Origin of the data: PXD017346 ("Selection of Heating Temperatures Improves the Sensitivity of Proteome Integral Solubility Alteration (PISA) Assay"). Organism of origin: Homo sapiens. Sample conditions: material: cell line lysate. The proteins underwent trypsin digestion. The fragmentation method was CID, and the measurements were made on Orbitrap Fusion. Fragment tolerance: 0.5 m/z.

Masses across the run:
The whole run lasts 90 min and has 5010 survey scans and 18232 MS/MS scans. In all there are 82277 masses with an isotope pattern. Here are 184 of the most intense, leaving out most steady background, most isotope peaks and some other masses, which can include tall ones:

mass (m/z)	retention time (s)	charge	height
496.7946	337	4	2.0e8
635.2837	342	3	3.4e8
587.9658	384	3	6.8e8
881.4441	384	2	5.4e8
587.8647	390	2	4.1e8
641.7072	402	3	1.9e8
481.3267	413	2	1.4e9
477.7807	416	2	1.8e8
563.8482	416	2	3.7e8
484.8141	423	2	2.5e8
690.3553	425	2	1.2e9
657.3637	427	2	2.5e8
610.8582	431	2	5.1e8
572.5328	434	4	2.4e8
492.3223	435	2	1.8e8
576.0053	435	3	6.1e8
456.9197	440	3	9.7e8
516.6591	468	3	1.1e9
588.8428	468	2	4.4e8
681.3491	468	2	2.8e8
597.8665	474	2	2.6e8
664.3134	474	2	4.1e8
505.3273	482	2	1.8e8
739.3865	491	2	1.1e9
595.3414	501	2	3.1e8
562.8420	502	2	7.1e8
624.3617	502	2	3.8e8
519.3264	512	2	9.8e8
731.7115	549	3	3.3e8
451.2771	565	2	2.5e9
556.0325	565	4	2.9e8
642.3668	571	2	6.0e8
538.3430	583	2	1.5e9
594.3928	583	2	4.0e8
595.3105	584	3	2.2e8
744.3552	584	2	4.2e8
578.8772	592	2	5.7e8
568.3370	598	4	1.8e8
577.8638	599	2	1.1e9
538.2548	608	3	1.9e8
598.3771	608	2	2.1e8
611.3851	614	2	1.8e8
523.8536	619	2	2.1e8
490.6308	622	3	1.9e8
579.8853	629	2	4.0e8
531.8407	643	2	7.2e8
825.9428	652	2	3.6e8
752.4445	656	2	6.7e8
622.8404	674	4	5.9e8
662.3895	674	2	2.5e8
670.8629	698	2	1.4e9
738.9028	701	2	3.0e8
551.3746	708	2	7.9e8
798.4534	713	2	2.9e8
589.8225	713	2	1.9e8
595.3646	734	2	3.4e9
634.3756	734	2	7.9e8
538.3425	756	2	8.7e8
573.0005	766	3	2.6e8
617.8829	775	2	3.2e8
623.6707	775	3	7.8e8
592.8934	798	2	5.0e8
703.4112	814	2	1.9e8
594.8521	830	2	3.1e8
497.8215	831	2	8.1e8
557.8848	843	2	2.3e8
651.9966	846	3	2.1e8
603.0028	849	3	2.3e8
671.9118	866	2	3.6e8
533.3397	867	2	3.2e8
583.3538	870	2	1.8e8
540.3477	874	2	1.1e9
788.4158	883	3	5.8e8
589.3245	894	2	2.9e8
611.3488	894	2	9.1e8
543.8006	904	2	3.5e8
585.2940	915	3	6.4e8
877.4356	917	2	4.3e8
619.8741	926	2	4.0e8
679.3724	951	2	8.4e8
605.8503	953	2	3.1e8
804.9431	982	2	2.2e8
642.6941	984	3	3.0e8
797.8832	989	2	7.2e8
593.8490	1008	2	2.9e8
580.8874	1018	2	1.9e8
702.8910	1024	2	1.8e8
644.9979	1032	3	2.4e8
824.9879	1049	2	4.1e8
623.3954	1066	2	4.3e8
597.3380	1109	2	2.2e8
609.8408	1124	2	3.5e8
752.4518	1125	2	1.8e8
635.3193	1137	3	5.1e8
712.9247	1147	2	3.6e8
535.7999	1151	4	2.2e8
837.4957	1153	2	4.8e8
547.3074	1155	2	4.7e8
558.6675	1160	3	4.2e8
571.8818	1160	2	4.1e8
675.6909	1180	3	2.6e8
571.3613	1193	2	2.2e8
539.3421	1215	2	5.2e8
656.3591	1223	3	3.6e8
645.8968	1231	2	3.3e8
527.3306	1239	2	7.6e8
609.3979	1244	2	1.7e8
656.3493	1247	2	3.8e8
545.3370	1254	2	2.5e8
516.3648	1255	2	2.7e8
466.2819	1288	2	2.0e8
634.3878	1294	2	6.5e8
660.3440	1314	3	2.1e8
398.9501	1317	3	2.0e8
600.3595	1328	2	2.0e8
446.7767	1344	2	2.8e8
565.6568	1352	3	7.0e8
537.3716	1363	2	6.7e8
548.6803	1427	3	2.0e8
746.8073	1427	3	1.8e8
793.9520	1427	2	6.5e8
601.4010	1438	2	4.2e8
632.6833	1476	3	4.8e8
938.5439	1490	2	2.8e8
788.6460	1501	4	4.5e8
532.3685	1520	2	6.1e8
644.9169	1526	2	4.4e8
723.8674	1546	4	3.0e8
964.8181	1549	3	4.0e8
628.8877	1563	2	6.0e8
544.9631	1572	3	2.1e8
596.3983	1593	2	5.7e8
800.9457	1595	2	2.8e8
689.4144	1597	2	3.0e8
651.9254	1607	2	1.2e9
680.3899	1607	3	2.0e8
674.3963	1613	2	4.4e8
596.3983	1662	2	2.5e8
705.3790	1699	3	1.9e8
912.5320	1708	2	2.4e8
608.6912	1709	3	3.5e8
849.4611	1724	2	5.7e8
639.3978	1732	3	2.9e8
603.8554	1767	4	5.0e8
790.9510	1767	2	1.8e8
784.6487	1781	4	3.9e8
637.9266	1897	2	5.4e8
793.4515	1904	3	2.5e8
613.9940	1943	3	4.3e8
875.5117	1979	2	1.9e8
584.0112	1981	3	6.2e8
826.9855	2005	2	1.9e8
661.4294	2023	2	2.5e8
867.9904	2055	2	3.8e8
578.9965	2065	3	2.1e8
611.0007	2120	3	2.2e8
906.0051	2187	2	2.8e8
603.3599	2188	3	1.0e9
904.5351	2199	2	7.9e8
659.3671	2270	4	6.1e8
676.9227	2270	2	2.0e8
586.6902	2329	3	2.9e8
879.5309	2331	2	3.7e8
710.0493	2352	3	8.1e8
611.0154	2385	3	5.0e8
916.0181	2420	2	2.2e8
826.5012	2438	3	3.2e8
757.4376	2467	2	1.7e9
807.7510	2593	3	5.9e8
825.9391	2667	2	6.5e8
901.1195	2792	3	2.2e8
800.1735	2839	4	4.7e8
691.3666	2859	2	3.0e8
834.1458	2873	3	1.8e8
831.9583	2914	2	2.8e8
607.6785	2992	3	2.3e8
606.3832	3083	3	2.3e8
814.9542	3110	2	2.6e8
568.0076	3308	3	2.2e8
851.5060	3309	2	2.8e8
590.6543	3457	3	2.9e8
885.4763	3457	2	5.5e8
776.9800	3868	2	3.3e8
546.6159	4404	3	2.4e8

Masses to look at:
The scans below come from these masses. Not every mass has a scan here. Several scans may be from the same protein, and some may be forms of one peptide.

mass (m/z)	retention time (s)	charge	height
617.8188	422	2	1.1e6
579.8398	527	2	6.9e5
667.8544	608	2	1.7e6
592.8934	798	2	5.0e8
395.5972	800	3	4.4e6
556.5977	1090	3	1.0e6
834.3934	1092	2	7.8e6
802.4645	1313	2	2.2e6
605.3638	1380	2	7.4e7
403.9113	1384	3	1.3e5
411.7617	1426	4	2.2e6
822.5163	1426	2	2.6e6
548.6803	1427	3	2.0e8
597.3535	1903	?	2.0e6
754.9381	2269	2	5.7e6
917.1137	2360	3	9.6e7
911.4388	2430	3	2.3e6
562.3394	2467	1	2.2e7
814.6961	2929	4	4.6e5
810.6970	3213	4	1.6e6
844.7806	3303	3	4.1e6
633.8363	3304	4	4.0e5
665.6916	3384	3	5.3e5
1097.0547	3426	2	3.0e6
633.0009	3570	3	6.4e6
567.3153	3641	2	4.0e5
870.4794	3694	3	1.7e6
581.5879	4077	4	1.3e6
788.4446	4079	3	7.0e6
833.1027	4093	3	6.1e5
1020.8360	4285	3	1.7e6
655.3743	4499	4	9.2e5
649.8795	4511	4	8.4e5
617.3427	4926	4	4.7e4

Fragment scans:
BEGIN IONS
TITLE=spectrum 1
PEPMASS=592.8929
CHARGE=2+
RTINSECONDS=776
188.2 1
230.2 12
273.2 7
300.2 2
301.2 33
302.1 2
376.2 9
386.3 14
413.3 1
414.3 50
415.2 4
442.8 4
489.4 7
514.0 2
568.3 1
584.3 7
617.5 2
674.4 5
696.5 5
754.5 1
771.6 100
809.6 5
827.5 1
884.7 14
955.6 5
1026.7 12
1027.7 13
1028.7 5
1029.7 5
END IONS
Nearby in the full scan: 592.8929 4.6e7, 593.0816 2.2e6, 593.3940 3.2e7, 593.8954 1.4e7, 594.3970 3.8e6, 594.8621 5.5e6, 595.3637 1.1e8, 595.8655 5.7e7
Annotated peaks: 376.2 [y1], 489.4 [y2], 617.5 [y3], 674.4 [y4], 771.6 [y5], 884.7 [y6], 442.8 [y6^2], 301.2 [b1], 414.3 [b2], 568.3 [b4], 696.5 [b5], 809.6 [b6], 754.5 [y5-NH3], 273.2 [a1], 386.3 [a2 or y5^2], 415.2 [b2 isotope]
Sequences that fit:
1) [TMT6plex]-ALPGQLK[TMT6plex] (0.99)
Protein: Glutathione S-transferase P (GSTP1, P09211)

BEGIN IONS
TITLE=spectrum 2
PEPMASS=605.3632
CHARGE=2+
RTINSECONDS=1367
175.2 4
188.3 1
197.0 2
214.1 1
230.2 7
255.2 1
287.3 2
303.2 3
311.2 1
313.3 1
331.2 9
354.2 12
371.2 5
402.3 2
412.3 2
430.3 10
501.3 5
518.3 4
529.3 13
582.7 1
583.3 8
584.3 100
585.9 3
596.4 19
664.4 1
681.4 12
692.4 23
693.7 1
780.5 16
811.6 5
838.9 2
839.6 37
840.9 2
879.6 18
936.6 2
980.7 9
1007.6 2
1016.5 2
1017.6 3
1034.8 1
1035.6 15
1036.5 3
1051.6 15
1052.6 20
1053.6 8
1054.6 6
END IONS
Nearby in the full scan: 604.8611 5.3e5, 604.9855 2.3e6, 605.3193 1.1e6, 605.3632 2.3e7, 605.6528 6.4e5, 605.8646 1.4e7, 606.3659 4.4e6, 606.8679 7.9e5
Annotated peaks: 175.2 [y1], 371.2 [y3], 518.3 [y4], 681.4 [y5], 780.5 [y6], 879.6 [y7], 331.2 [b1], 430.3 [b2], 529.3 [b3], 692.4 [b4], 839.6 [b5], 936.6 [b6], 1035.6 [b7], 354.2 [y3-NH3], 412.3 [b2-H2O], 1017.6 [b7-H2O], 303.2 [a1], 402.3 [a2], 811.6 [a5], 1007.6 [a7], 596.4 [precursor-H2O^2], 1036.5 [b7 isotope]
Sequences that fit:
1) [TMT6plex]-TVVYFPVR (0.99)
Protein: Glutathione S-transferase P (GSTP1, P09211)

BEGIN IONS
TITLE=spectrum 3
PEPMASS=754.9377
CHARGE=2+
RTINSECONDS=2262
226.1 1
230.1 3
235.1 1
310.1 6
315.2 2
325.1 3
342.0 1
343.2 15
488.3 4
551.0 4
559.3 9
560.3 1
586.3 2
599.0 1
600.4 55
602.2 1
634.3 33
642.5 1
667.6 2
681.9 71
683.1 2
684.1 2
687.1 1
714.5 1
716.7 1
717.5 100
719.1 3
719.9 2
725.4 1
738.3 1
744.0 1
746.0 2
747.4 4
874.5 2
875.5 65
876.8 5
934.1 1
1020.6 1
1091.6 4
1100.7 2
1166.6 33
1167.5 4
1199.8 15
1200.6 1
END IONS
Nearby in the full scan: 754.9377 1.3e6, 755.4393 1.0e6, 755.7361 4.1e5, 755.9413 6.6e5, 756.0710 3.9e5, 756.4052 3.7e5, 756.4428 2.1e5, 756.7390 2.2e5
Annotated peaks: 310.1 [y3], 634.3 [y6], 1166.6 [y11], 343.2 [b1], 747.4 [b5], 1100.7 [b8], 1199.8 [b9], 315.2 [a1], 875.5 [y8 or b6], 746.0 [precursor-H2O^2], 1167.5 [y11 isotope]
Sequences that fit:
1) [TMT6plex]-LPPPLQPQVYAG (0.99)
Protein: Rab5 GDP/GTP exchange factor (RABGEF1, Q9UJ41)

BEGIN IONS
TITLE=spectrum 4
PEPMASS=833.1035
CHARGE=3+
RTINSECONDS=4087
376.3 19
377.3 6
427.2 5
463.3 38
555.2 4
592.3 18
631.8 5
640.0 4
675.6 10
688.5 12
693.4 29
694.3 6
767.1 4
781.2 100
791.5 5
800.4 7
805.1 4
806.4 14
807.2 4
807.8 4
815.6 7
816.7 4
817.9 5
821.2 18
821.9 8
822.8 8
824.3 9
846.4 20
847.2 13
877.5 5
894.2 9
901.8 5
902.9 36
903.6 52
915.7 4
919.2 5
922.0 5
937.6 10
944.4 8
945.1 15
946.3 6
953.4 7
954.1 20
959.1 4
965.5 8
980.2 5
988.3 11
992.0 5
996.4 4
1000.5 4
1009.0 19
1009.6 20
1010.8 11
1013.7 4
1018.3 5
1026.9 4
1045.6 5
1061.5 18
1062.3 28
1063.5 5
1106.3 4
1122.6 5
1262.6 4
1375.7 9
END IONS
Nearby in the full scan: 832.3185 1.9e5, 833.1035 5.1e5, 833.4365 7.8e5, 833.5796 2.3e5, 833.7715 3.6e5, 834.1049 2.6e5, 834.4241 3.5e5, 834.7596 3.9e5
Annotated peaks: 376.3 [y1], 463.3 [y2], 592.3 [y3], 693.4 [y4], 806.4 [y5], 937.6 [y6], 1122.6 [y8], 791.5 [b5], 1262.6 [b9], 631.8 [b9^2], 1375.7 [b10], 688.5 [b10^2], 781.2 [b12^2], 846.4 [b13^2], 902.9 [b14^2], 894.2 [b14-H2O^2], 1009.0 [b16-H2O^2], 1061.5 [b17^2 or y17^2], 694.3 [y4 isotope]
Sequences that fit:
1) [TMT6plex]-M[Oxidation]GLEDTLEQLNAMITESK[TMT6plex] (0.99)
Protein: Kinetochore protein NDC80 homolog (NDC80, O14777)

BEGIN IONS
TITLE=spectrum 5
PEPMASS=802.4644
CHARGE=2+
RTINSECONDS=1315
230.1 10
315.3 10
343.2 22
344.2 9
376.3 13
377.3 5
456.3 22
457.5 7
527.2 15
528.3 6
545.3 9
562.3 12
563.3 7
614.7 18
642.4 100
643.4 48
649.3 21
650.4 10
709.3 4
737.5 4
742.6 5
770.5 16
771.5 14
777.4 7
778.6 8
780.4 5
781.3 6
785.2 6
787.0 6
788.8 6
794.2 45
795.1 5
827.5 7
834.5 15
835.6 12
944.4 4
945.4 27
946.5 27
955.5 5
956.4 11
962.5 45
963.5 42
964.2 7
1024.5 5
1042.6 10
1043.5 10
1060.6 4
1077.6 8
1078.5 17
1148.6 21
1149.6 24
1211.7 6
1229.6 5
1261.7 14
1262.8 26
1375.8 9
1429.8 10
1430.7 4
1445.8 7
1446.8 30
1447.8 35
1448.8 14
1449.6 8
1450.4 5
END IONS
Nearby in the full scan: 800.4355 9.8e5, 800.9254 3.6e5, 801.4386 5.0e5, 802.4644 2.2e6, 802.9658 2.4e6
Annotated peaks: 376.3 [y1], 562.3 [y2], 649.3 [y3], 777.4 [y4], 834.5 [y5], 962.5 [y6], 1077.6 [y7], 1148.6 [y8], 1261.7 [y9], 343.2 [b1], 456.3 [b2], 527.2 [b3], 642.4 [b4], 770.5 [b5], 827.5 [b6], 955.5 [b7], 1042.6 [b8], 545.3 [y2-NH3], 944.4 [y6-H2O], 945.4 [y6-NH3], 1060.6 [y7-NH3], 1024.5 [b8-H2O], 1211.7 [b9-NH3], 315.3 [a1], 377.3 [y1 isotope], 528.3 [b3 isotope], 643.4 [b4 isotope], 650.4 [y3 isotope]
Sequences that fit:
1) [TMT6plex]-LLADQGQSWK[TMT6plex] (0.99)
Protein: Glutathione S-transferase P (GSTP1, P09211)

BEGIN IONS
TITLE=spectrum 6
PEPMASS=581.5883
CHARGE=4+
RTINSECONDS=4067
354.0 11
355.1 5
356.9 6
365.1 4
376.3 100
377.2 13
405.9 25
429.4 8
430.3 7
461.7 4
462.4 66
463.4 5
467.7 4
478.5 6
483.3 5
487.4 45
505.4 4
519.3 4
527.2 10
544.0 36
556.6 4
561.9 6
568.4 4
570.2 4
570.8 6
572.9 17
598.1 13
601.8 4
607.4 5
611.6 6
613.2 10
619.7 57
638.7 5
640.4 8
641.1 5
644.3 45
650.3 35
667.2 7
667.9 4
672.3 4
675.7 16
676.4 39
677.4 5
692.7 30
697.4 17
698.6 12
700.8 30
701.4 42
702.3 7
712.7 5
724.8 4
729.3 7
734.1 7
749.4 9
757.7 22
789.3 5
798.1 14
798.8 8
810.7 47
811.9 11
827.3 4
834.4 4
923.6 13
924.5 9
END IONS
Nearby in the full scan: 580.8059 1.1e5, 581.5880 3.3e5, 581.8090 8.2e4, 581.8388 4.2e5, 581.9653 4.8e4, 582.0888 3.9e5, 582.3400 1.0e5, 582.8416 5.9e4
Annotated peaks: 376.3 [y1], 672.3 [y4], 729.3 [y5], 487.4 [y7^2], 544.0 [y8^2], 644.3 [y10^2], 700.8 [y11^2], 757.7 [y12^2], 527.2 [b3], 640.4 [b4], 697.4 [b5], 405.9 [b6^2], 923.6 [b7], 619.7 [b10^2], 676.4 [b11^2], 798.1 [b13^2], 377.2 [y1 isotope], 924.5 [b7 isotope]
Sequences that fit:
1) [TMT6plex]-ILAIGLINEALDEGD[Dehydrated]AQK[TMT6plex] (0.80)
Protein: Ras GTPase-activating-like protein IQGAP1 (IQGAP1, P46940), if the peptide is right

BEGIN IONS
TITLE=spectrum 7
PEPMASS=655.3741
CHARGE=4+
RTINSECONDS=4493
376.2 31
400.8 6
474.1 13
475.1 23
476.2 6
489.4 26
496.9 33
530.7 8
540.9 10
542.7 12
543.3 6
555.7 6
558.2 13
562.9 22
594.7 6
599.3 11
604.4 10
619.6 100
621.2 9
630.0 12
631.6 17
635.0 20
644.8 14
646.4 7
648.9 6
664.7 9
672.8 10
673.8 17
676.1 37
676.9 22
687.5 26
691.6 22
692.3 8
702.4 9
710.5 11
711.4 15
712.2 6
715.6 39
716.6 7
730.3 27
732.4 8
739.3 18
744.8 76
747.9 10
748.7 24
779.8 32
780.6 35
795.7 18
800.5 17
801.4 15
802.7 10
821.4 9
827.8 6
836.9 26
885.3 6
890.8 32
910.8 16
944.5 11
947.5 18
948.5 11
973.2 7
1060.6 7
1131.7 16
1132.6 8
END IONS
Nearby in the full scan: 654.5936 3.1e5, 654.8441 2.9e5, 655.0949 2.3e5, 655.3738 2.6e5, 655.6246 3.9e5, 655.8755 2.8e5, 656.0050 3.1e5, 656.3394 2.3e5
Annotated peaks: no assignments
Sequences that fit: unknown

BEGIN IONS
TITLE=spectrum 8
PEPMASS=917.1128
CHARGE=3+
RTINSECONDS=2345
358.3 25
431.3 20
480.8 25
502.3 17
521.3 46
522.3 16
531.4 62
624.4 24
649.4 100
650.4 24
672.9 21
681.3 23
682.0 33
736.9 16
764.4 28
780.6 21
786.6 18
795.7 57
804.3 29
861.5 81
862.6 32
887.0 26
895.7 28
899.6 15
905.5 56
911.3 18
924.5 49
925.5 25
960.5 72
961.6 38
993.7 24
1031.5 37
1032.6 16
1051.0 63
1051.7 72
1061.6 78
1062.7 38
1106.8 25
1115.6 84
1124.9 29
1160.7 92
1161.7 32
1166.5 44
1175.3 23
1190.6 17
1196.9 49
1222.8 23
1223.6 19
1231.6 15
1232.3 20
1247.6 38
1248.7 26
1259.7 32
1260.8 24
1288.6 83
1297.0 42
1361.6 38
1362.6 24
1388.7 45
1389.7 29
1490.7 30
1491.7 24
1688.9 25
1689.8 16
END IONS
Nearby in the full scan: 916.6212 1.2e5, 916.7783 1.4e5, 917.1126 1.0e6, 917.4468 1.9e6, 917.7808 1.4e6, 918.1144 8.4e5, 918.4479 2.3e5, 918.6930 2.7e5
Annotated peaks: 502.3 [y4], 649.4 [y5], 764.4 [y6], 924.5 [y7], 1061.6 [y8], 531.4 [y8^2], 1190.6 [y9], 1247.6 [y10], 624.4 [y10^2], 1361.6 [y11], 681.3 [y11^2], 1490.7 [y12], 795.7 [y13^2], 895.7 [y15^2], 1196.9 [y20^2], 358.3 [b1], 521.3 [b2], 804.3 [b4], 861.5 [b5], 431.3 [b5^2], 960.5 [b6], 480.8 [b6^2], 1031.5 [b7], 1160.7 [b8], 1259.7 [b9], 1388.7 [b10], 780.6 [b12^2], 1688.9 [b13], 993.7 [b15^2], 1051.0 [b16^2], 1124.9 [b17^2], 1175.3 [b18^2], 1231.6 [b19^2], 736.9 [y12-H2O^2], 1222.8 [b19-H2O^2], 911.3 [precursor-H2O^3], 522.3 [b2 isotope], 650.4 [y5 isotope], 862.6 [b5 isotope], 925.5 [y7 isotope], 961.6 [b6 isotope], 1032.6 [b7 isotope], 1062.7 [y8 isotope], 1161.7 [b8 isotope], 1248.7 [y10 isotope], 1260.8 [b9 isotope], 1362.6 [y11 isotope], 1389.7 [b10 isotope], 1491.7 [y12 isotope], 1689.8 [b13 isotope]
Sequences that fit:
1) [TMT6plex]-QYPWGVAEVENGEHC[Carbamidomethyl]DFTILR (0.99)
Protein: Septin-7 (SEPTIN7, Q16181)

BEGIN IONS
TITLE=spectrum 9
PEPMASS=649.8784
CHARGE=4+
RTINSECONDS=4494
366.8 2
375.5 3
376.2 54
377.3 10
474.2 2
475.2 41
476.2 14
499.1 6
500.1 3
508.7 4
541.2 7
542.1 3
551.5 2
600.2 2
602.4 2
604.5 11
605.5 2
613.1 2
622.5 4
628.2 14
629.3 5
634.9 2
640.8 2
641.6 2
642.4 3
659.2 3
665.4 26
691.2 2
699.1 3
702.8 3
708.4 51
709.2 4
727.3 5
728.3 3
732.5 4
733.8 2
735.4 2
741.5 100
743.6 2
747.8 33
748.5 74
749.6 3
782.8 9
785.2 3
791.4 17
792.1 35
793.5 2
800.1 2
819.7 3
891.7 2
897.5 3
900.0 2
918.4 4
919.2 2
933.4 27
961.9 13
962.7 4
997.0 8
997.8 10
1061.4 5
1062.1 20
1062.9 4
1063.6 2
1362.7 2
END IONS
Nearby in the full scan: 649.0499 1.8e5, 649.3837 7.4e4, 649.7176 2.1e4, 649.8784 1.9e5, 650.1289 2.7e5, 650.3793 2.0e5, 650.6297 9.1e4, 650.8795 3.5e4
Annotated peaks: 376.2 [y1], 475.2 [y2], 604.5 [y3], 732.5 [y5], 918.4 [y6], 747.8 [b11^2], 791.4 [b12^2], 933.4 [b14^2], 961.9 [b15^2], 997.0 [b16^2], 541.2 [b3-NH3], 782.8 [b12-H2O^2 or b12-NH3^2], 377.3 [y1 isotope], 476.2 [y2 isotope], 542.1 [b3-NH3 isotope], 605.5 [y3 isotope]
Sequences that fit:
1) [TMT6plex]-SLQELFLAHILSPWGAEVK[TMT6plex] (0.99)
Protein: Poly [ADP-ribose] polymerase 1 (PARP1, P09874)

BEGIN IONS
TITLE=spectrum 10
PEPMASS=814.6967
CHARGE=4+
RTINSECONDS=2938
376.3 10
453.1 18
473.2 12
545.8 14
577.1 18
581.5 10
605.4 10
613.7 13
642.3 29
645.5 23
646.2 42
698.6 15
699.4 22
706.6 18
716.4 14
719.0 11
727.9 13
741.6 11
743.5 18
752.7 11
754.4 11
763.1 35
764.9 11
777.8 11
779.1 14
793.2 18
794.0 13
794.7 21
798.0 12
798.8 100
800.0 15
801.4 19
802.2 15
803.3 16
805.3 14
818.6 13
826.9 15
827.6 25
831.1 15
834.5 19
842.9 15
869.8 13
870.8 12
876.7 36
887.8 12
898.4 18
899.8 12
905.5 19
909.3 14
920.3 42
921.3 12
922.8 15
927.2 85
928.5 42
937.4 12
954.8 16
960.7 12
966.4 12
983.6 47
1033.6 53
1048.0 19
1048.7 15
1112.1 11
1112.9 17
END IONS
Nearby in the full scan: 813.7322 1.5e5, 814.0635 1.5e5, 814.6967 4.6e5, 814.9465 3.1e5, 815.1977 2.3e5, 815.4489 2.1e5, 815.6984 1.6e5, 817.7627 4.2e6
Annotated peaks: 376.3 [y1], 645.5 [y3], 577.1 [y8^2], 763.1 [y11^2], 876.7 [y13^2], 927.2 [y14^2], 983.6 [y15^2], 1112.1 [y17^2], 605.4 [b3], 834.5 [b5], 905.5 [b6], 1033.6 [b7], 698.6 [y4-H2O]
Sequences that fit:
1) [TMT6plex]-EM[Oxidation]VTQAQQEITVQQLMAHLDAIRK[TMT6plex] (0.99)
Protein: Coiled-coil domain-containing protein 90B, mitochondrial (CCDC90B, Q9GZT6)

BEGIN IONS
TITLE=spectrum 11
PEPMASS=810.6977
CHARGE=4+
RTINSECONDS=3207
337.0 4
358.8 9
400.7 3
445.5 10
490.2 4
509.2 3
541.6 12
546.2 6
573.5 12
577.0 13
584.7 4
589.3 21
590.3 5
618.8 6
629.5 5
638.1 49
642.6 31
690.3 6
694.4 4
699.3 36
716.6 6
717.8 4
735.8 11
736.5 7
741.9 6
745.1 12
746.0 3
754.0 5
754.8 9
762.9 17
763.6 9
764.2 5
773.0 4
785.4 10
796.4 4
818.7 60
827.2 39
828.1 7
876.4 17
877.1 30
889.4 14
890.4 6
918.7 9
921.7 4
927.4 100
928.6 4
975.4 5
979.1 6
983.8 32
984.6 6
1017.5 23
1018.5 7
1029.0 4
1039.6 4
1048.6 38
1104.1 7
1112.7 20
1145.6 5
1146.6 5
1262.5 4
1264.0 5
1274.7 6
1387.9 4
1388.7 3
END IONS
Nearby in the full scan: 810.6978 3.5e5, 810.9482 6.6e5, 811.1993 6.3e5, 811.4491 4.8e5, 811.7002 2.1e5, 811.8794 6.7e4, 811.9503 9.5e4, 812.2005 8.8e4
Compared with scan 10, this peptide measures about 16.00 Da lighter. The peaks in common include that scan's y8^2, y11^2, y13^2, y14^2 and y15^2. Moved by the same mass: scan 10's b3 to 589.3, b6 to 889.4, b7 to 1017.5.
Annotated peaks: 358.8 [y4^2], 541.6 [y7^2], 577.0 [y8^2], 642.6 [y9^2], 762.9 [y11^2], 827.2 [y12^2], 876.4 [y13^2], 927.4 [y14^2], 983.8 [y15^2], 699.3 [y16^3], 490.2 [b2], 589.3 [b3], 690.3 [b4], 889.4 [b6], 445.5 [b6^2], 1017.5 [b7], 1145.6 [b8], 573.5 [b8^2], 1274.7 [b9], 638.1 [b9^2], 745.1 [b11^2], 979.1 [b15^2], 785.4 [b12-H2O^2], 590.3 [b3 isotope], 890.4 [b6 isotope], 1018.5 [b7 isotope], 1146.6 [b8 isotope]
Sequences that fit:
1) [TMT6plex]-EMVTQAQQEITVQQLMAHLDAIRK[TMT6plex] (0.99)
Protein: Coiled-coil domain-containing protein 90B, mitochondrial (CCDC90B, Q9GZT6)

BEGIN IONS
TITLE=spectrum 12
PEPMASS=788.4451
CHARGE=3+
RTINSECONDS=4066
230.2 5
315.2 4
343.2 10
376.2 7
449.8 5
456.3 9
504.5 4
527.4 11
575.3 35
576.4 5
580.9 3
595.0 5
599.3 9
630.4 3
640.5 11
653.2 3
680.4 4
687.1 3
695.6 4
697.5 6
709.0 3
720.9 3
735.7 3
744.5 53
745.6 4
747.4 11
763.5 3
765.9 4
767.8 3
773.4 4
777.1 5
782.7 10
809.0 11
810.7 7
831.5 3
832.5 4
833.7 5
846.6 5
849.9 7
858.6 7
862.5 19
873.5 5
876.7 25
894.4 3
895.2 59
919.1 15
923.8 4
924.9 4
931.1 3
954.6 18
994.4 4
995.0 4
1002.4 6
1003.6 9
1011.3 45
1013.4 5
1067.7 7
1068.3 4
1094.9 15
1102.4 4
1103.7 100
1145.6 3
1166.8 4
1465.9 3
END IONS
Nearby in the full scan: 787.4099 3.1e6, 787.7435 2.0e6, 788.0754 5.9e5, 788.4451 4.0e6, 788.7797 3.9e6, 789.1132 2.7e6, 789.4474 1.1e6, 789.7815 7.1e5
Annotated peaks: 376.2 [y1], 575.3 [y3], 747.4 [y5], 876.7 [y6], 1013.4 [y7], 599.3 [y9^2], 720.9 [y11^2], 862.5 [y14^2], 919.1 [y15^2], 954.6 [y16^2], 1011.3 [y17^2], 343.2 [b1], 456.3 [b2], 527.4 [b3], 640.5 [b4], 697.5 [b5], 810.7 [b6], 923.8 [b7], 1166.8 [b9], 744.5 [b12^2], 809.0 [b13^2], 895.2 [b15^2], 315.2 [a1], 782.7 [precursor-H2O^3], 576.4 [y3 isotope]
Sequences that fit:
1) [TMT6plex]-ILAIGLINEALDEGDAQK[TMT6plex] plus a sodium ion in place of a proton (+21.982 Da), site not determined (0.90)
Protein: Ras GTPase-activating-like protein IQGAP1 (IQGAP1, P46940)

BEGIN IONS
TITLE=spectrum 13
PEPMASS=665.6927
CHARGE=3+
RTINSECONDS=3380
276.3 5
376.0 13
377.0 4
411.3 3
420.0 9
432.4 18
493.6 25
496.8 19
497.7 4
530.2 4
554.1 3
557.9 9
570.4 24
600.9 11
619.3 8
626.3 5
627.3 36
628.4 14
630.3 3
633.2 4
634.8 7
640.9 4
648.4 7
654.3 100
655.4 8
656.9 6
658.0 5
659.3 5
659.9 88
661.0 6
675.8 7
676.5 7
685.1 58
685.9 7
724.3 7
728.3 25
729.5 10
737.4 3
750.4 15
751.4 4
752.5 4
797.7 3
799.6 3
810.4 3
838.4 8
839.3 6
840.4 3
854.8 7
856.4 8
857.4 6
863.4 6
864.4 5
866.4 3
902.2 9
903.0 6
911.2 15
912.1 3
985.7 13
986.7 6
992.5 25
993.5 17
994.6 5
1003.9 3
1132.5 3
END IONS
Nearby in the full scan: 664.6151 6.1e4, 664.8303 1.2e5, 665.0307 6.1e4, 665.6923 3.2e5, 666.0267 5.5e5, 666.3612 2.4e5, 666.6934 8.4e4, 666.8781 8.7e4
Annotated peaks: 530.2 [y4], 627.3 [y5], 728.3 [y6], 856.4 [y7], 1132.5 [y9], 619.3 [b3], 750.4 [b4], 863.4 [b5], 432.4 [b5^2], 992.5 [b6], 496.8 [b6^2], 570.4 [b7^2], 685.1 [b9^2], 911.2 [b13^2], 557.9 [y9-H2O^2], 675.8 [b9-H2O^2], 902.2 [b13-H2O^2], 659.9 [precursor-H2O^3], 628.4 [y5 isotope], 729.5 [y6 isotope], 751.4 [b4 isotope], 993.5 [b6 isotope]
Sequences that fit:
1) [TMT6plex]-FQNMLEFQTPELLR (0.99)
Protein: 3'-5' RNA helicase YTHDC2 (YTHDC2, Q9H6S0)

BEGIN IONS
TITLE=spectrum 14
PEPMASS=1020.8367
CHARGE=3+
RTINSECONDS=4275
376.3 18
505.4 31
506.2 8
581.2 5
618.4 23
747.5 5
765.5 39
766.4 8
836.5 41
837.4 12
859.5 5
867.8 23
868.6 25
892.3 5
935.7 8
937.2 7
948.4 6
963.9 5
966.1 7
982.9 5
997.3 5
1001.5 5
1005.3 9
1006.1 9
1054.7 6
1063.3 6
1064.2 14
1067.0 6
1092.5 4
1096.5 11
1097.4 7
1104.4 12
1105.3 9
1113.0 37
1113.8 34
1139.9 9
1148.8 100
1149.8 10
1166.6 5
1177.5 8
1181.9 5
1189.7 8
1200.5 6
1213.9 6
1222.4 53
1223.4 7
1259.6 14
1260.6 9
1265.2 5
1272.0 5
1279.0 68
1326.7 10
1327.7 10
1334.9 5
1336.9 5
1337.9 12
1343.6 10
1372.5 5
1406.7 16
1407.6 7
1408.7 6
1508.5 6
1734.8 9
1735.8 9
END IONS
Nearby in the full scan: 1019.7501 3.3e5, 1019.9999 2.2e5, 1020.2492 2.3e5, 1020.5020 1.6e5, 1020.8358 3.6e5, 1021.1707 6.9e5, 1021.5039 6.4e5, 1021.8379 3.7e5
Annotated peaks: 376.3 [y1], 505.4 [y2], 618.4 [y3], 765.5 [y4], 836.5 [y5], 935.7 [y6], 1166.6 [y8], 1326.7 [y9], 982.9 [y14^2], 1096.5 [b8], 1259.6 [b9], 1406.7 [b10], 1734.8 [b13], 867.8 [b13^2], 1113.0 [b17^2], 1148.8 [b18^2], 1222.4 [b19^2], 1279.0 [b20^2], 1343.6 [b21^2], 747.5 [y4-H2O], 1054.7 [b16-H2O^2], 1104.4 [b17-H2O^2 or b17-NH3^2], 506.2 [y2 isotope], 766.4 [y4 isotope], 837.4 [y5 isotope], 1097.4 [b8 isotope], 1260.6 [b9 isotope], 1327.7 [y9 isotope], 1407.6 [b10 isotope], 1735.8 [b13 isotope]
Sequences that fit:
1) [TMT6plex]-LMTGEDGYYFTNLC[Carbamidomethyl]C[Carbamidomethyl]AVAFIEK[TMT6plex] (0.99)
Protein: Rab5 GDP/GTP exchange factor (RABGEF1, Q9UJ41)

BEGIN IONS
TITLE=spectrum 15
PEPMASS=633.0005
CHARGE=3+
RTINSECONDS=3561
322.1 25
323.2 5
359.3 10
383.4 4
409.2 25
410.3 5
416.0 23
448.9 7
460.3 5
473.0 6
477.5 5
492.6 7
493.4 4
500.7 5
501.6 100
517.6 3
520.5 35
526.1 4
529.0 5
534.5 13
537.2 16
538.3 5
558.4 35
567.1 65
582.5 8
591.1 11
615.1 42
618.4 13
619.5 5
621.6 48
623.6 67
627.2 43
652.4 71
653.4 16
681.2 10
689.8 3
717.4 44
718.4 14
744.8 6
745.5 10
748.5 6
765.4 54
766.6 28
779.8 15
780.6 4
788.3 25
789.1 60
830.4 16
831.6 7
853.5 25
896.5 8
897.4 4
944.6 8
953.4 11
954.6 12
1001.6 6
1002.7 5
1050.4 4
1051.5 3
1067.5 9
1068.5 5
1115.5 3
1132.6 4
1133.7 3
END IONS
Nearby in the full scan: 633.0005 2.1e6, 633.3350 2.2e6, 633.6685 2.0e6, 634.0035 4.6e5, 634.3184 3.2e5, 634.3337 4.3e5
Annotated peaks: 322.1 [y2], 409.2 [y3], 537.2 [y4], 652.4 [y5], 765.4 [y6], 896.5 [y7], 448.9 [y7^2], 953.4 [y8], 477.5 [y8^2], 1067.5 [y9], 534.5 [y9^2], 591.1 [y10^2], 460.3 [b2], 618.4 [b4], 717.4 [b5], 359.3 [b5^2], 830.4 [b6], 944.6 [b7], 473.0 [b7^2], 1001.6 [b8], 501.6 [b8^2], 1132.6 [b9], 567.1 [b9^2], 623.6 [b10^2], 681.2 [b11^2], 788.3 [b13^2], 748.5 [y6-NH3], 627.2 [precursor-H2O^3], 410.3 [y3 isotope], 538.3 [y4 isotope], 619.5 [b4 isotope], 653.4 [y5 isotope], 718.4 [b5 isotope], 831.6 [b6 isotope], 897.4 [y7 isotope], 1068.5 [y9 isotope], 1133.7 [b9 isotope]
Sequences that fit:
1) [TMT6plex]-MVSAVLNGMLDQSFR (0.99)
Protein: DNA-dependent protein kinase catalytic subunit (PRKDC, P78527)

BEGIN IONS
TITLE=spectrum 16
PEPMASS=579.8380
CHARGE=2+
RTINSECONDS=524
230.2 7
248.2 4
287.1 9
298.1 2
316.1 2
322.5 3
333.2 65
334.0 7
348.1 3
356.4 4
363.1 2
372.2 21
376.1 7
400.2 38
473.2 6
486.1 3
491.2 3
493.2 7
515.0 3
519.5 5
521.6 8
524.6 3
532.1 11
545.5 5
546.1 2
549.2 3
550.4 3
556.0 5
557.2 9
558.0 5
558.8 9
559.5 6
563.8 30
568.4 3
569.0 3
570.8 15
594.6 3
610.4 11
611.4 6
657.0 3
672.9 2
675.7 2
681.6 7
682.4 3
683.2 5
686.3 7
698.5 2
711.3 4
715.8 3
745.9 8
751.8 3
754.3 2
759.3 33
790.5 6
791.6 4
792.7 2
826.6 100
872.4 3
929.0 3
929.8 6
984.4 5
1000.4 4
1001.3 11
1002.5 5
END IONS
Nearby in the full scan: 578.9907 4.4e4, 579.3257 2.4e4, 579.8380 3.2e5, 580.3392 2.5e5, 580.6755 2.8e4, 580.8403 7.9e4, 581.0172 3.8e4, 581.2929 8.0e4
Annotated peaks: 333.2 [y3], 549.2 [y5], 759.3 [y7], 872.4 [y8], 287.1 [b1], 400.2 [b2], 610.4 [b4], 711.3 [b5], 826.6 [b6], 984.4 [b8], 316.1 [y3-NH3], 532.1 [y5-NH3], 372.2 [a2], 570.8 [precursor-H2O^2]
Sequences that fit:
1) [TMT6plex]-GIPITDTGR (0.98)
Protein: Inosine-5'-monophosphate dehydrogenase 2 (IMPDH2, P12268)

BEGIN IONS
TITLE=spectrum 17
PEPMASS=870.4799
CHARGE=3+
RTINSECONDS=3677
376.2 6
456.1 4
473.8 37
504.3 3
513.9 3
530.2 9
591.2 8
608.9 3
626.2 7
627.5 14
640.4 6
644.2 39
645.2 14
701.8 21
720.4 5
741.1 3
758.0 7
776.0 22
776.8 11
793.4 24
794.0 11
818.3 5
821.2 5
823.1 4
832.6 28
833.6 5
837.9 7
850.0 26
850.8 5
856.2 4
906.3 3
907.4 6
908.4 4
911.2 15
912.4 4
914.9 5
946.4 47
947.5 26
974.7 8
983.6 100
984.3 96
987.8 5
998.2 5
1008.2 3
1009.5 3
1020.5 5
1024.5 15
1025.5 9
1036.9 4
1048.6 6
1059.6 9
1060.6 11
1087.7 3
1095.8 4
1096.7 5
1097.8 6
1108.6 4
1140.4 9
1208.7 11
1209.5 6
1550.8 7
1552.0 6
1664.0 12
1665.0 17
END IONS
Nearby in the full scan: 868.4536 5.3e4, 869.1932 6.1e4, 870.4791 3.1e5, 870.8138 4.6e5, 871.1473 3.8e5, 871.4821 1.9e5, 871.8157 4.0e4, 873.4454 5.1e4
Annotated peaks: 376.2 [y1], 504.3 [y2], 591.2 [y3], 720.4 [y4], 946.4 [y6], 473.8 [y6^2], 1059.6 [y7], 530.2 [y7^2], 701.8 [y10^2], 758.0 [y11^2], 793.4 [y12^2], 850.0 [y13^2], 983.6 [y16^2], 1140.4 [y19^2], 644.2 [b6], 1024.5 [b10], 1208.7 [b12], 1550.8 [b15], 776.0 [b15^2], 1664.0 [b16], 832.6 [b16^2], 974.7 [y16-H2O^2], 626.2 [b6-H2O], 1108.6 [b21-H2O^2], 645.2 [b6 isotope], 947.5 [y6 isotope], 1025.5 [b10 isotope], 1209.5 [b12 isotope], 1552.0 [b15 isotope]
Sequences that fit:
1) TDLSNIPGLLAIDQVLPEESQK[TMT6plex] (0.99)
Protein: WD repeat-containing protein 44 (WDR44, Q5JSH3)

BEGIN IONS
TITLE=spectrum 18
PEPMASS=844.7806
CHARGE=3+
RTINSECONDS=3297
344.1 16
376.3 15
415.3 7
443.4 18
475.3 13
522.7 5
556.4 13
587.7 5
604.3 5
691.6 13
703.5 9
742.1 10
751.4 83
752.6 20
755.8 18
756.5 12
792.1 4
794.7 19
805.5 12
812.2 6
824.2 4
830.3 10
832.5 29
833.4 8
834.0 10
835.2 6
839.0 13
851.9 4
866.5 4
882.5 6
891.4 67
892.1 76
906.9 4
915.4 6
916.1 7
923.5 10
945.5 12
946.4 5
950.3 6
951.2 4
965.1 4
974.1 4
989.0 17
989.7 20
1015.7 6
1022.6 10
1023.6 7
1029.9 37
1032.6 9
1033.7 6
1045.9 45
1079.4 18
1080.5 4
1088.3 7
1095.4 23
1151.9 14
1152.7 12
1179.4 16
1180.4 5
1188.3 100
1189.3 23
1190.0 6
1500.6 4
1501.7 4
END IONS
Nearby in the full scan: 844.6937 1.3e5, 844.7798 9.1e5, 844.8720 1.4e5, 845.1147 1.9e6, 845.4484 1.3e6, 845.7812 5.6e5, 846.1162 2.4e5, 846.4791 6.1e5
Annotated peaks: 376.3 [y1], 475.3 [y2], 604.3 [y3], 751.4 [y4], 866.5 [y5], 923.5 [y6], 1022.6 [y7], 1151.9 [y8], 1500.6 [y11], 794.7 [y12^2], 915.4 [y14^2], 989.0 [y15^2], 1045.9 [y16^2], 1095.4 [y17^2], 344.1 [b1], 443.4 [b2], 556.4 [b3], 703.5 [b4], 832.5 [b5], 945.5 [b6], 1032.6 [b7], 691.6 [b10^2], 755.8 [b11^2], 805.5 [b12^2], 834.0 [b13^2], 891.4 [b14^2], 965.1 [b15^2], 1029.9 [b16^2], 1079.4 [b17^2], 742.1 [y11-H2O^2], 1015.7 [b7-NH3], 882.5 [b14-H2O^2], 415.3 [a2], 839.0 [precursor-H2O^3], 752.6 [y4 isotope], 833.4 [b5 isotope], 946.4 [b6 isotope], 1023.6 [y7 isotope], 1033.7 [b7 isotope], 1152.7 [y8 isotope], 1501.7 [y11 isotope]
Sequences that fit:
1) [TMT6plex]-NVIFEISPTEEVGDFEVK[TMT6plex] with a sodium ion in place of a proton (+21.982 Da); the site is not settled (0.90)
Protein: Ras GTPase-activating-like protein IQGAP1 (IQGAP1, P46940)

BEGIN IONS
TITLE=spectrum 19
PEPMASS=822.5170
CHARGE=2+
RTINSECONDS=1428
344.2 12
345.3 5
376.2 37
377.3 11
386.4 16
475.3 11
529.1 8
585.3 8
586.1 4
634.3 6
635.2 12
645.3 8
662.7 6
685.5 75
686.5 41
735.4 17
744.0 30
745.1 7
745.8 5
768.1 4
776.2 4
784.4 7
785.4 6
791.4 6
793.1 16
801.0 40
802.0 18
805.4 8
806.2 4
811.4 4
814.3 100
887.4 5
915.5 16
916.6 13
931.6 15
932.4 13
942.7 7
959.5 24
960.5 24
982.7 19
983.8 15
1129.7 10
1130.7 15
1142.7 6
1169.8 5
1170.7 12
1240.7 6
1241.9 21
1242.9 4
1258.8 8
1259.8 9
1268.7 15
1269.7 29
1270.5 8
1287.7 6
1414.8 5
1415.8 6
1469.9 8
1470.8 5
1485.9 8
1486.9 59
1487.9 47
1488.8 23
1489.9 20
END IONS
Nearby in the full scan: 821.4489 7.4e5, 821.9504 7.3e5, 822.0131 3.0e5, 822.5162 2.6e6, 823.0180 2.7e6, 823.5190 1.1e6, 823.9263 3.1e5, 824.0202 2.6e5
Annotated peaks: 376.2 [y1], 475.3 [y2], 685.5 [y4], 784.4 [y5], 982.7 [y7], 1129.7 [y8], 1258.8 [y9], 386.4 [b1], 959.5 [b6], 1169.8 [b8], 585.3 [b8^2], 1268.7 [b9], 1240.7 [y9-H2O], 645.3 [b3-NH3], 634.3 [a3], 814.3 [precursor-NH3^2], 377.3 [y1 isotope], 686.5 [y4 isotope], 983.8 [y7 isotope]
Sequences that fit:
1) [TMT6plex]-REFPTVPLVK[TMT6plex] (0.99)
Protein: UTP--glucose-1-phosphate uridylyltransferase (UGP2, Q16851)

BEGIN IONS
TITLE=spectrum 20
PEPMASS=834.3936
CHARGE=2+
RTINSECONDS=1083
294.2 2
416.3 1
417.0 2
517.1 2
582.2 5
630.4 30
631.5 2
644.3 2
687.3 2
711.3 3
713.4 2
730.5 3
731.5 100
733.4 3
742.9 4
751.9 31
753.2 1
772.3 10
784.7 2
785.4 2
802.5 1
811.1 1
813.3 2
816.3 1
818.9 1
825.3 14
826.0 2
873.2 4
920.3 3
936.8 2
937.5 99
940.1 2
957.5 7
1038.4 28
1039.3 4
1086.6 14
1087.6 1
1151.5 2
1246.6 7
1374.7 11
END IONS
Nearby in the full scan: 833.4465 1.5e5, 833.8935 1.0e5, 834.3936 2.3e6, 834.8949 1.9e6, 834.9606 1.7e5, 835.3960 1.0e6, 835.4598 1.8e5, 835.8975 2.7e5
Annotated peaks: 294.2 [y2], 582.2 [y4], 711.3 [y5], 937.5 [y7], 1038.4 [y8], 416.3 [b2], 630.4 [b4], 731.5 [b5], 957.5 [b7], 1086.6 [b8], 1246.6 [b9], 1374.7 [b10], 920.3 [y7-NH3], 713.4 [b5-H2O], 825.3 [precursor-H2O^2], 631.5 [b4 isotope], 1039.3 [y8 isotope], 1087.6 [b8 isotope]
Sequences that fit:
1) [TMT6plex]-ADTLTPEEC[Carbamidomethyl]QQF (0.99)
Protein: Septin-7 (SEPTIN7, Q16181)

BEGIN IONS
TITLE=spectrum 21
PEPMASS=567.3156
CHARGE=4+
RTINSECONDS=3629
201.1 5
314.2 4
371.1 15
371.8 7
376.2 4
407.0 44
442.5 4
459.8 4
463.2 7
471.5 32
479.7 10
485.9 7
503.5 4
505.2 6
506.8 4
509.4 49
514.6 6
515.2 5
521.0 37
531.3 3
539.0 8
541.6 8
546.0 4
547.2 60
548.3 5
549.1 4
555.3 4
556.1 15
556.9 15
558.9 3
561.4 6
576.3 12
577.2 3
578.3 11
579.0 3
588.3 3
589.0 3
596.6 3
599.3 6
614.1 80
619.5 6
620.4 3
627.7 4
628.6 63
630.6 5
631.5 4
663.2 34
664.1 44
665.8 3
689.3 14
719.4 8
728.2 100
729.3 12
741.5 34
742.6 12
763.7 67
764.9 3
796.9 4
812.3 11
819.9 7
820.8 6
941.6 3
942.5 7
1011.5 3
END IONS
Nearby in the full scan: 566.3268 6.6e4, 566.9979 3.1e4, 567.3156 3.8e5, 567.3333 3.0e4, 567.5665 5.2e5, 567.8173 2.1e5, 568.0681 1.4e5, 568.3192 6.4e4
Annotated peaks: 578.3 [y9^2], 614.1 [y10^2], 663.2 [y11^2], 728.2 [y12^2], 763.7 [y13^2], 509.4 [y13^3], 819.9 [y14^2], 547.2 [y14^3], 628.6 [b4], 741.5 [b5], 371.1 [b5^2], 812.3 [b6], 407.0 [b6^2], 941.6 [b7], 471.5 [b7^2], 521.0 [b8^2], 556.1 [b9^2], 689.3 [b11^2], 479.7 [y12-H2O^3], 742.6 [b5 isotope]
Sequences that fit:
1) [TMT6plex]-LEGVLAEVAQHYQDT[Dehydrated]LIR (0.50)
2) [TMT6plex]-LEGVLAEVAQHYQD[Dehydrated]TLIR (0.35)
The site of the modification is ambiguous.
Protein: Ras GTPase-activating-like protein IQGAP1 (IQGAP1, P46940)

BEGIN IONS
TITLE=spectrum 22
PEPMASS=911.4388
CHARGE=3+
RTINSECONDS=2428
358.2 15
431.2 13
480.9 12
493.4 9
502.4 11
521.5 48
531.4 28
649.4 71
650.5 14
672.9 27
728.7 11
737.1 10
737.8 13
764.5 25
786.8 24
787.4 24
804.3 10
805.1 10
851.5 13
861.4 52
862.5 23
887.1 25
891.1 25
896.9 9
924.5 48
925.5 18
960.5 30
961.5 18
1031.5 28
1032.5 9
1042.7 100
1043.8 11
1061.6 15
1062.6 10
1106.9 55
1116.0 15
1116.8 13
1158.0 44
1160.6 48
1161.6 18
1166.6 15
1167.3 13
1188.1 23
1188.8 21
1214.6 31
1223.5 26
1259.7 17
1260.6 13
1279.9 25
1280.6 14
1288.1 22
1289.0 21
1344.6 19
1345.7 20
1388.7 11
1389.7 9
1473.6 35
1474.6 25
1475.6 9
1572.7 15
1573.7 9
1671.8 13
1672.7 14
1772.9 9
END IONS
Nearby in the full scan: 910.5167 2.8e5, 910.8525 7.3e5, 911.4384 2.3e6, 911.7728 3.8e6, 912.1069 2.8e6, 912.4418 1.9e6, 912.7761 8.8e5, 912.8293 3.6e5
Against scan 8, the neutral mass is about 17.02 Da lighter. The peaks in common include that scan's b9, b10, y4, y5, y6, y7, y8 and y8^2. Shifted by that mass, divided by the ion's charge: scan 8's b13 to 1671.8, b16^2 to 1042.7, b17^2 to 1116.0, b18^2 to 1166.6, b19^2 to 1223.5.
Annotated peaks: 502.4 [y4], 649.4 [y5], 764.5 [y6], 924.5 [y7], 1061.6 [y8], 531.4 [y8^2], 1344.6 [y11], 672.9 [y11^2], 1473.6 [y12], 737.8 [y12^2], 1572.7 [y13], 851.5 [y14^2], 1772.9 [y15], 887.1 [y15^2], 1106.9 [y19^2], 1188.1 [y20^2], 358.2 [b1], 521.5 [b2], 804.3 [b4], 861.4 [b5], 960.5 [b6], 480.9 [b6^2], 1031.5 [b7], 1160.6 [b8], 1259.7 [b9], 1388.7 [b10], 1671.8 [b13], 1042.7 [b16^2], 1116.0 [b17^2], 1166.6 [b18^2], 1223.5 [b19^2], 1279.9 [b20^2], 493.4 [a2], 1158.0 [b18-H2O^2 or b18-NH3^2], 650.5 [y5 isotope], 862.5 [b5 isotope], 925.5 [y7 isotope], 961.5 [b6 isotope], 1032.5 [b7 isotope], 1062.6 [y8 isotope], 1161.6 [b8 isotope], 1260.6 [b9 isotope], 1345.7 [y11 isotope], 1389.7 [b10 isotope], 1474.6 [y12 isotope], 1573.7 [y13 isotope], 1672.7 [b13 isotope]
Sequences that fit:
1) [TMT6plex]-QYPWGVAEVEN[Ammonia-loss]GEHC[Carbamidomethyl]DFTILR (0.70)
Protein: Septin-7 (SEPTIN7, Q16181), if the peptide is right

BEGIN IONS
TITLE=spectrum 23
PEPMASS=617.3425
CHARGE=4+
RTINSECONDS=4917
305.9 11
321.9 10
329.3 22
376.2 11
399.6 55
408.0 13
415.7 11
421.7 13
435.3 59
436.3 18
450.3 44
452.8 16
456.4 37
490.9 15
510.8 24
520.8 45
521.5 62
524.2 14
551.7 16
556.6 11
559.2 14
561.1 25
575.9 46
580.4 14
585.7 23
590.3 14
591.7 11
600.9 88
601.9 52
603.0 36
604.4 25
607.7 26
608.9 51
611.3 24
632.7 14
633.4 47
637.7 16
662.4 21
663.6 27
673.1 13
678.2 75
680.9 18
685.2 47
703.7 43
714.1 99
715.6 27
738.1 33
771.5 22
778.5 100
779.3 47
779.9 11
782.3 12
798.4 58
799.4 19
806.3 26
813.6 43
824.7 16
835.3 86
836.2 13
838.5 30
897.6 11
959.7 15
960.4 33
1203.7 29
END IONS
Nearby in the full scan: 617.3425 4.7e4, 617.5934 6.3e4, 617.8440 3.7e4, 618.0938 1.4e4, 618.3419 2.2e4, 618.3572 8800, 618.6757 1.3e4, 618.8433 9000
Annotated peaks: 435.3 [y3], 662.4 [y5], 452.8 [y7^2], 632.7 [y10^2], 714.1 [y11^2], 778.5 [y12^2], 835.3 [y13^2], 329.3 [b1], 685.2 [b5], 798.4 [b6], 1203.7 [b9], 782.3 [b12^2], 838.5 [b13^2], 960.4 [b15^2], 715.6 [b11-H2O^2], 436.3 [y3 isotope], 799.4 [b6 isotope]
Sequences that fit:
1) [TMT6plex]-VPTTGIIEYPFDLENIIFR (0.99)
Protein: Guanine nucleotide-binding protein subunit alpha-11 (GNA11, P29992) (or a close relative)

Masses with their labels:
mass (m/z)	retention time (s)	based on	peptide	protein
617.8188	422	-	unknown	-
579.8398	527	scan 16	[TMT6plex]-GIPITDTGR	IMPDH2
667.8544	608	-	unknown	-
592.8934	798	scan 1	[TMT6plex]-ALPGQLK[TMT6plex]	GSTP1
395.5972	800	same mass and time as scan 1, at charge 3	[TMT6plex]-ALPGQLK[TMT6plex]	GSTP1
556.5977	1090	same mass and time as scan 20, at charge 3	[TMT6plex]-ADTLTPEEC[Carbamidomethyl]QQF	SEPTIN7
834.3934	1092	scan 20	[TMT6plex]-ADTLTPEEC[Carbamidomethyl]QQF	SEPTIN7
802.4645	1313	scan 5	[TMT6plex]-LLADQGQSWK[TMT6plex]	GSTP1
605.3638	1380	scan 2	[TMT6plex]-TVVYFPVR	GSTP1
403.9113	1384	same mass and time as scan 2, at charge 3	[TMT6plex]-TVVYFPVR	GSTP1
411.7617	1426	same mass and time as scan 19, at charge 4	[TMT6plex]-REFPTVPLVK[TMT6plex]	UGP2
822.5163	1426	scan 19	[TMT6plex]-REFPTVPLVK[TMT6plex]	UGP2
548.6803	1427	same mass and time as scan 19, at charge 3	[TMT6plex]-REFPTVPLVK[TMT6plex]	UGP2
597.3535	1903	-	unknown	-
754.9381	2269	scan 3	[TMT6plex]-LPPPLQPQVYAG	RABGEF1
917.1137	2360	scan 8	[TMT6plex]-QYPWGVAEVENGEHC[Carbamidomethyl]DFTILR	SEPTIN7
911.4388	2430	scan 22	[TMT6plex]-QYPWGVAEVEN[Ammonia-loss]GEHC[Carbamidomethyl]DFTILR (uncertain)	SEPTIN7, if the peptide is right
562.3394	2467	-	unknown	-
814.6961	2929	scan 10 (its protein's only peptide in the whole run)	[TMT6plex]-EM[Oxidation]VTQAQQEITVQQLMAHLDAIRK[TMT6plex]	CCDC90B (rests on one peptide)
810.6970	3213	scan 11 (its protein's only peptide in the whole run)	[TMT6plex]-EMVTQAQQEITVQQLMAHLDAIRK[TMT6plex]	CCDC90B (rests on one peptide)
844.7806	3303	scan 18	[TMT6plex]-NVIFEISPTEEVGDFEVK[TMT6plex] + a sodium ion in place of a proton (+21.982 Da) (site open)	IQGAP1
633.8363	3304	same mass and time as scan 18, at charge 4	[TMT6plex]-NVIFEISPTEEVGDFEVK[TMT6plex] plus a sodium ion in place of a proton (+21.982 Da), site not determined	IQGAP1
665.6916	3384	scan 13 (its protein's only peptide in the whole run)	[TMT6plex]-FQNMLEFQTPELLR	YTHDC2 (rests on one peptide)
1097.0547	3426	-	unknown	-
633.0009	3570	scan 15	[TMT6plex]-MVSAVLNGMLDQSFR	PRKDC
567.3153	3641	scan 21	[TMT6plex]-LEGVLAEVAQHYQDT[Dehydrated]LIR (site uncertain)	IQGAP1
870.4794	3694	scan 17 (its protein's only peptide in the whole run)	TDLSNIPGLLAIDQVLPEESQK[TMT6plex]	WDR44 (rests on one peptide)
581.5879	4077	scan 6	[TMT6plex]-ILAIGLINEALDEGD[Dehydrated]AQK[TMT6plex] (uncertain)	IQGAP1, if the peptide is right
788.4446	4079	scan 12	[TMT6plex]-ILAIGLINEALDEGDAQK[TMT6plex] with a sodium ion in place of a proton (+21.982 Da); the site is not settled	IQGAP1
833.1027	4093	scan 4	[TMT6plex]-M[Oxidation]GLEDTLEQLNAMITESK[TMT6plex]	NDC80
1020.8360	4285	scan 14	[TMT6plex]-LMTGEDGYYFTNLC[Carbamidomethyl]C[Carbamidomethyl]AVAFIEK[TMT6plex]	RABGEF1
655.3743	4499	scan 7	unknown	-
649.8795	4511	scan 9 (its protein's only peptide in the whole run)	[TMT6plex]-SLQELFLAHILSPWGAEVK[TMT6plex]	PARP1 (rests on one peptide)
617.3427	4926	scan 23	[TMT6plex]-VPTTGIIEYPFDLENIIFR	GNA11 (or a close relative)

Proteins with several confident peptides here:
- Scans 1, 2 and 5: 3 peptides of Glutathione S-transferase P (GSTP1, P09211). These scans cover residues 5-12, 21-30 and 122-128 of its 210 residues.
- Scans 3 and 14: 2 peptides of Rab5 GDP/GTP exchange factor (RABGEF1, Q9UJ41). These scans cover residues 347-368 and 480-491 of its 491 residues.
- Scans 8 and 20: 2 peptides of Septin-7 (SEPTIN7, Q16181). These scans cover residues 196-207 and 266-286 of its 437 residues. Scan 22 may belong here too.
- Scans 12, 18 and 21: 3 peptides of Ras GTPase-activating-like protein IQGAP1 (IQGAP1, P46940). These scans cover residues 539-556, 568-585 and 1587-1604 of its 1657 residues. Scan 6 may belong here too.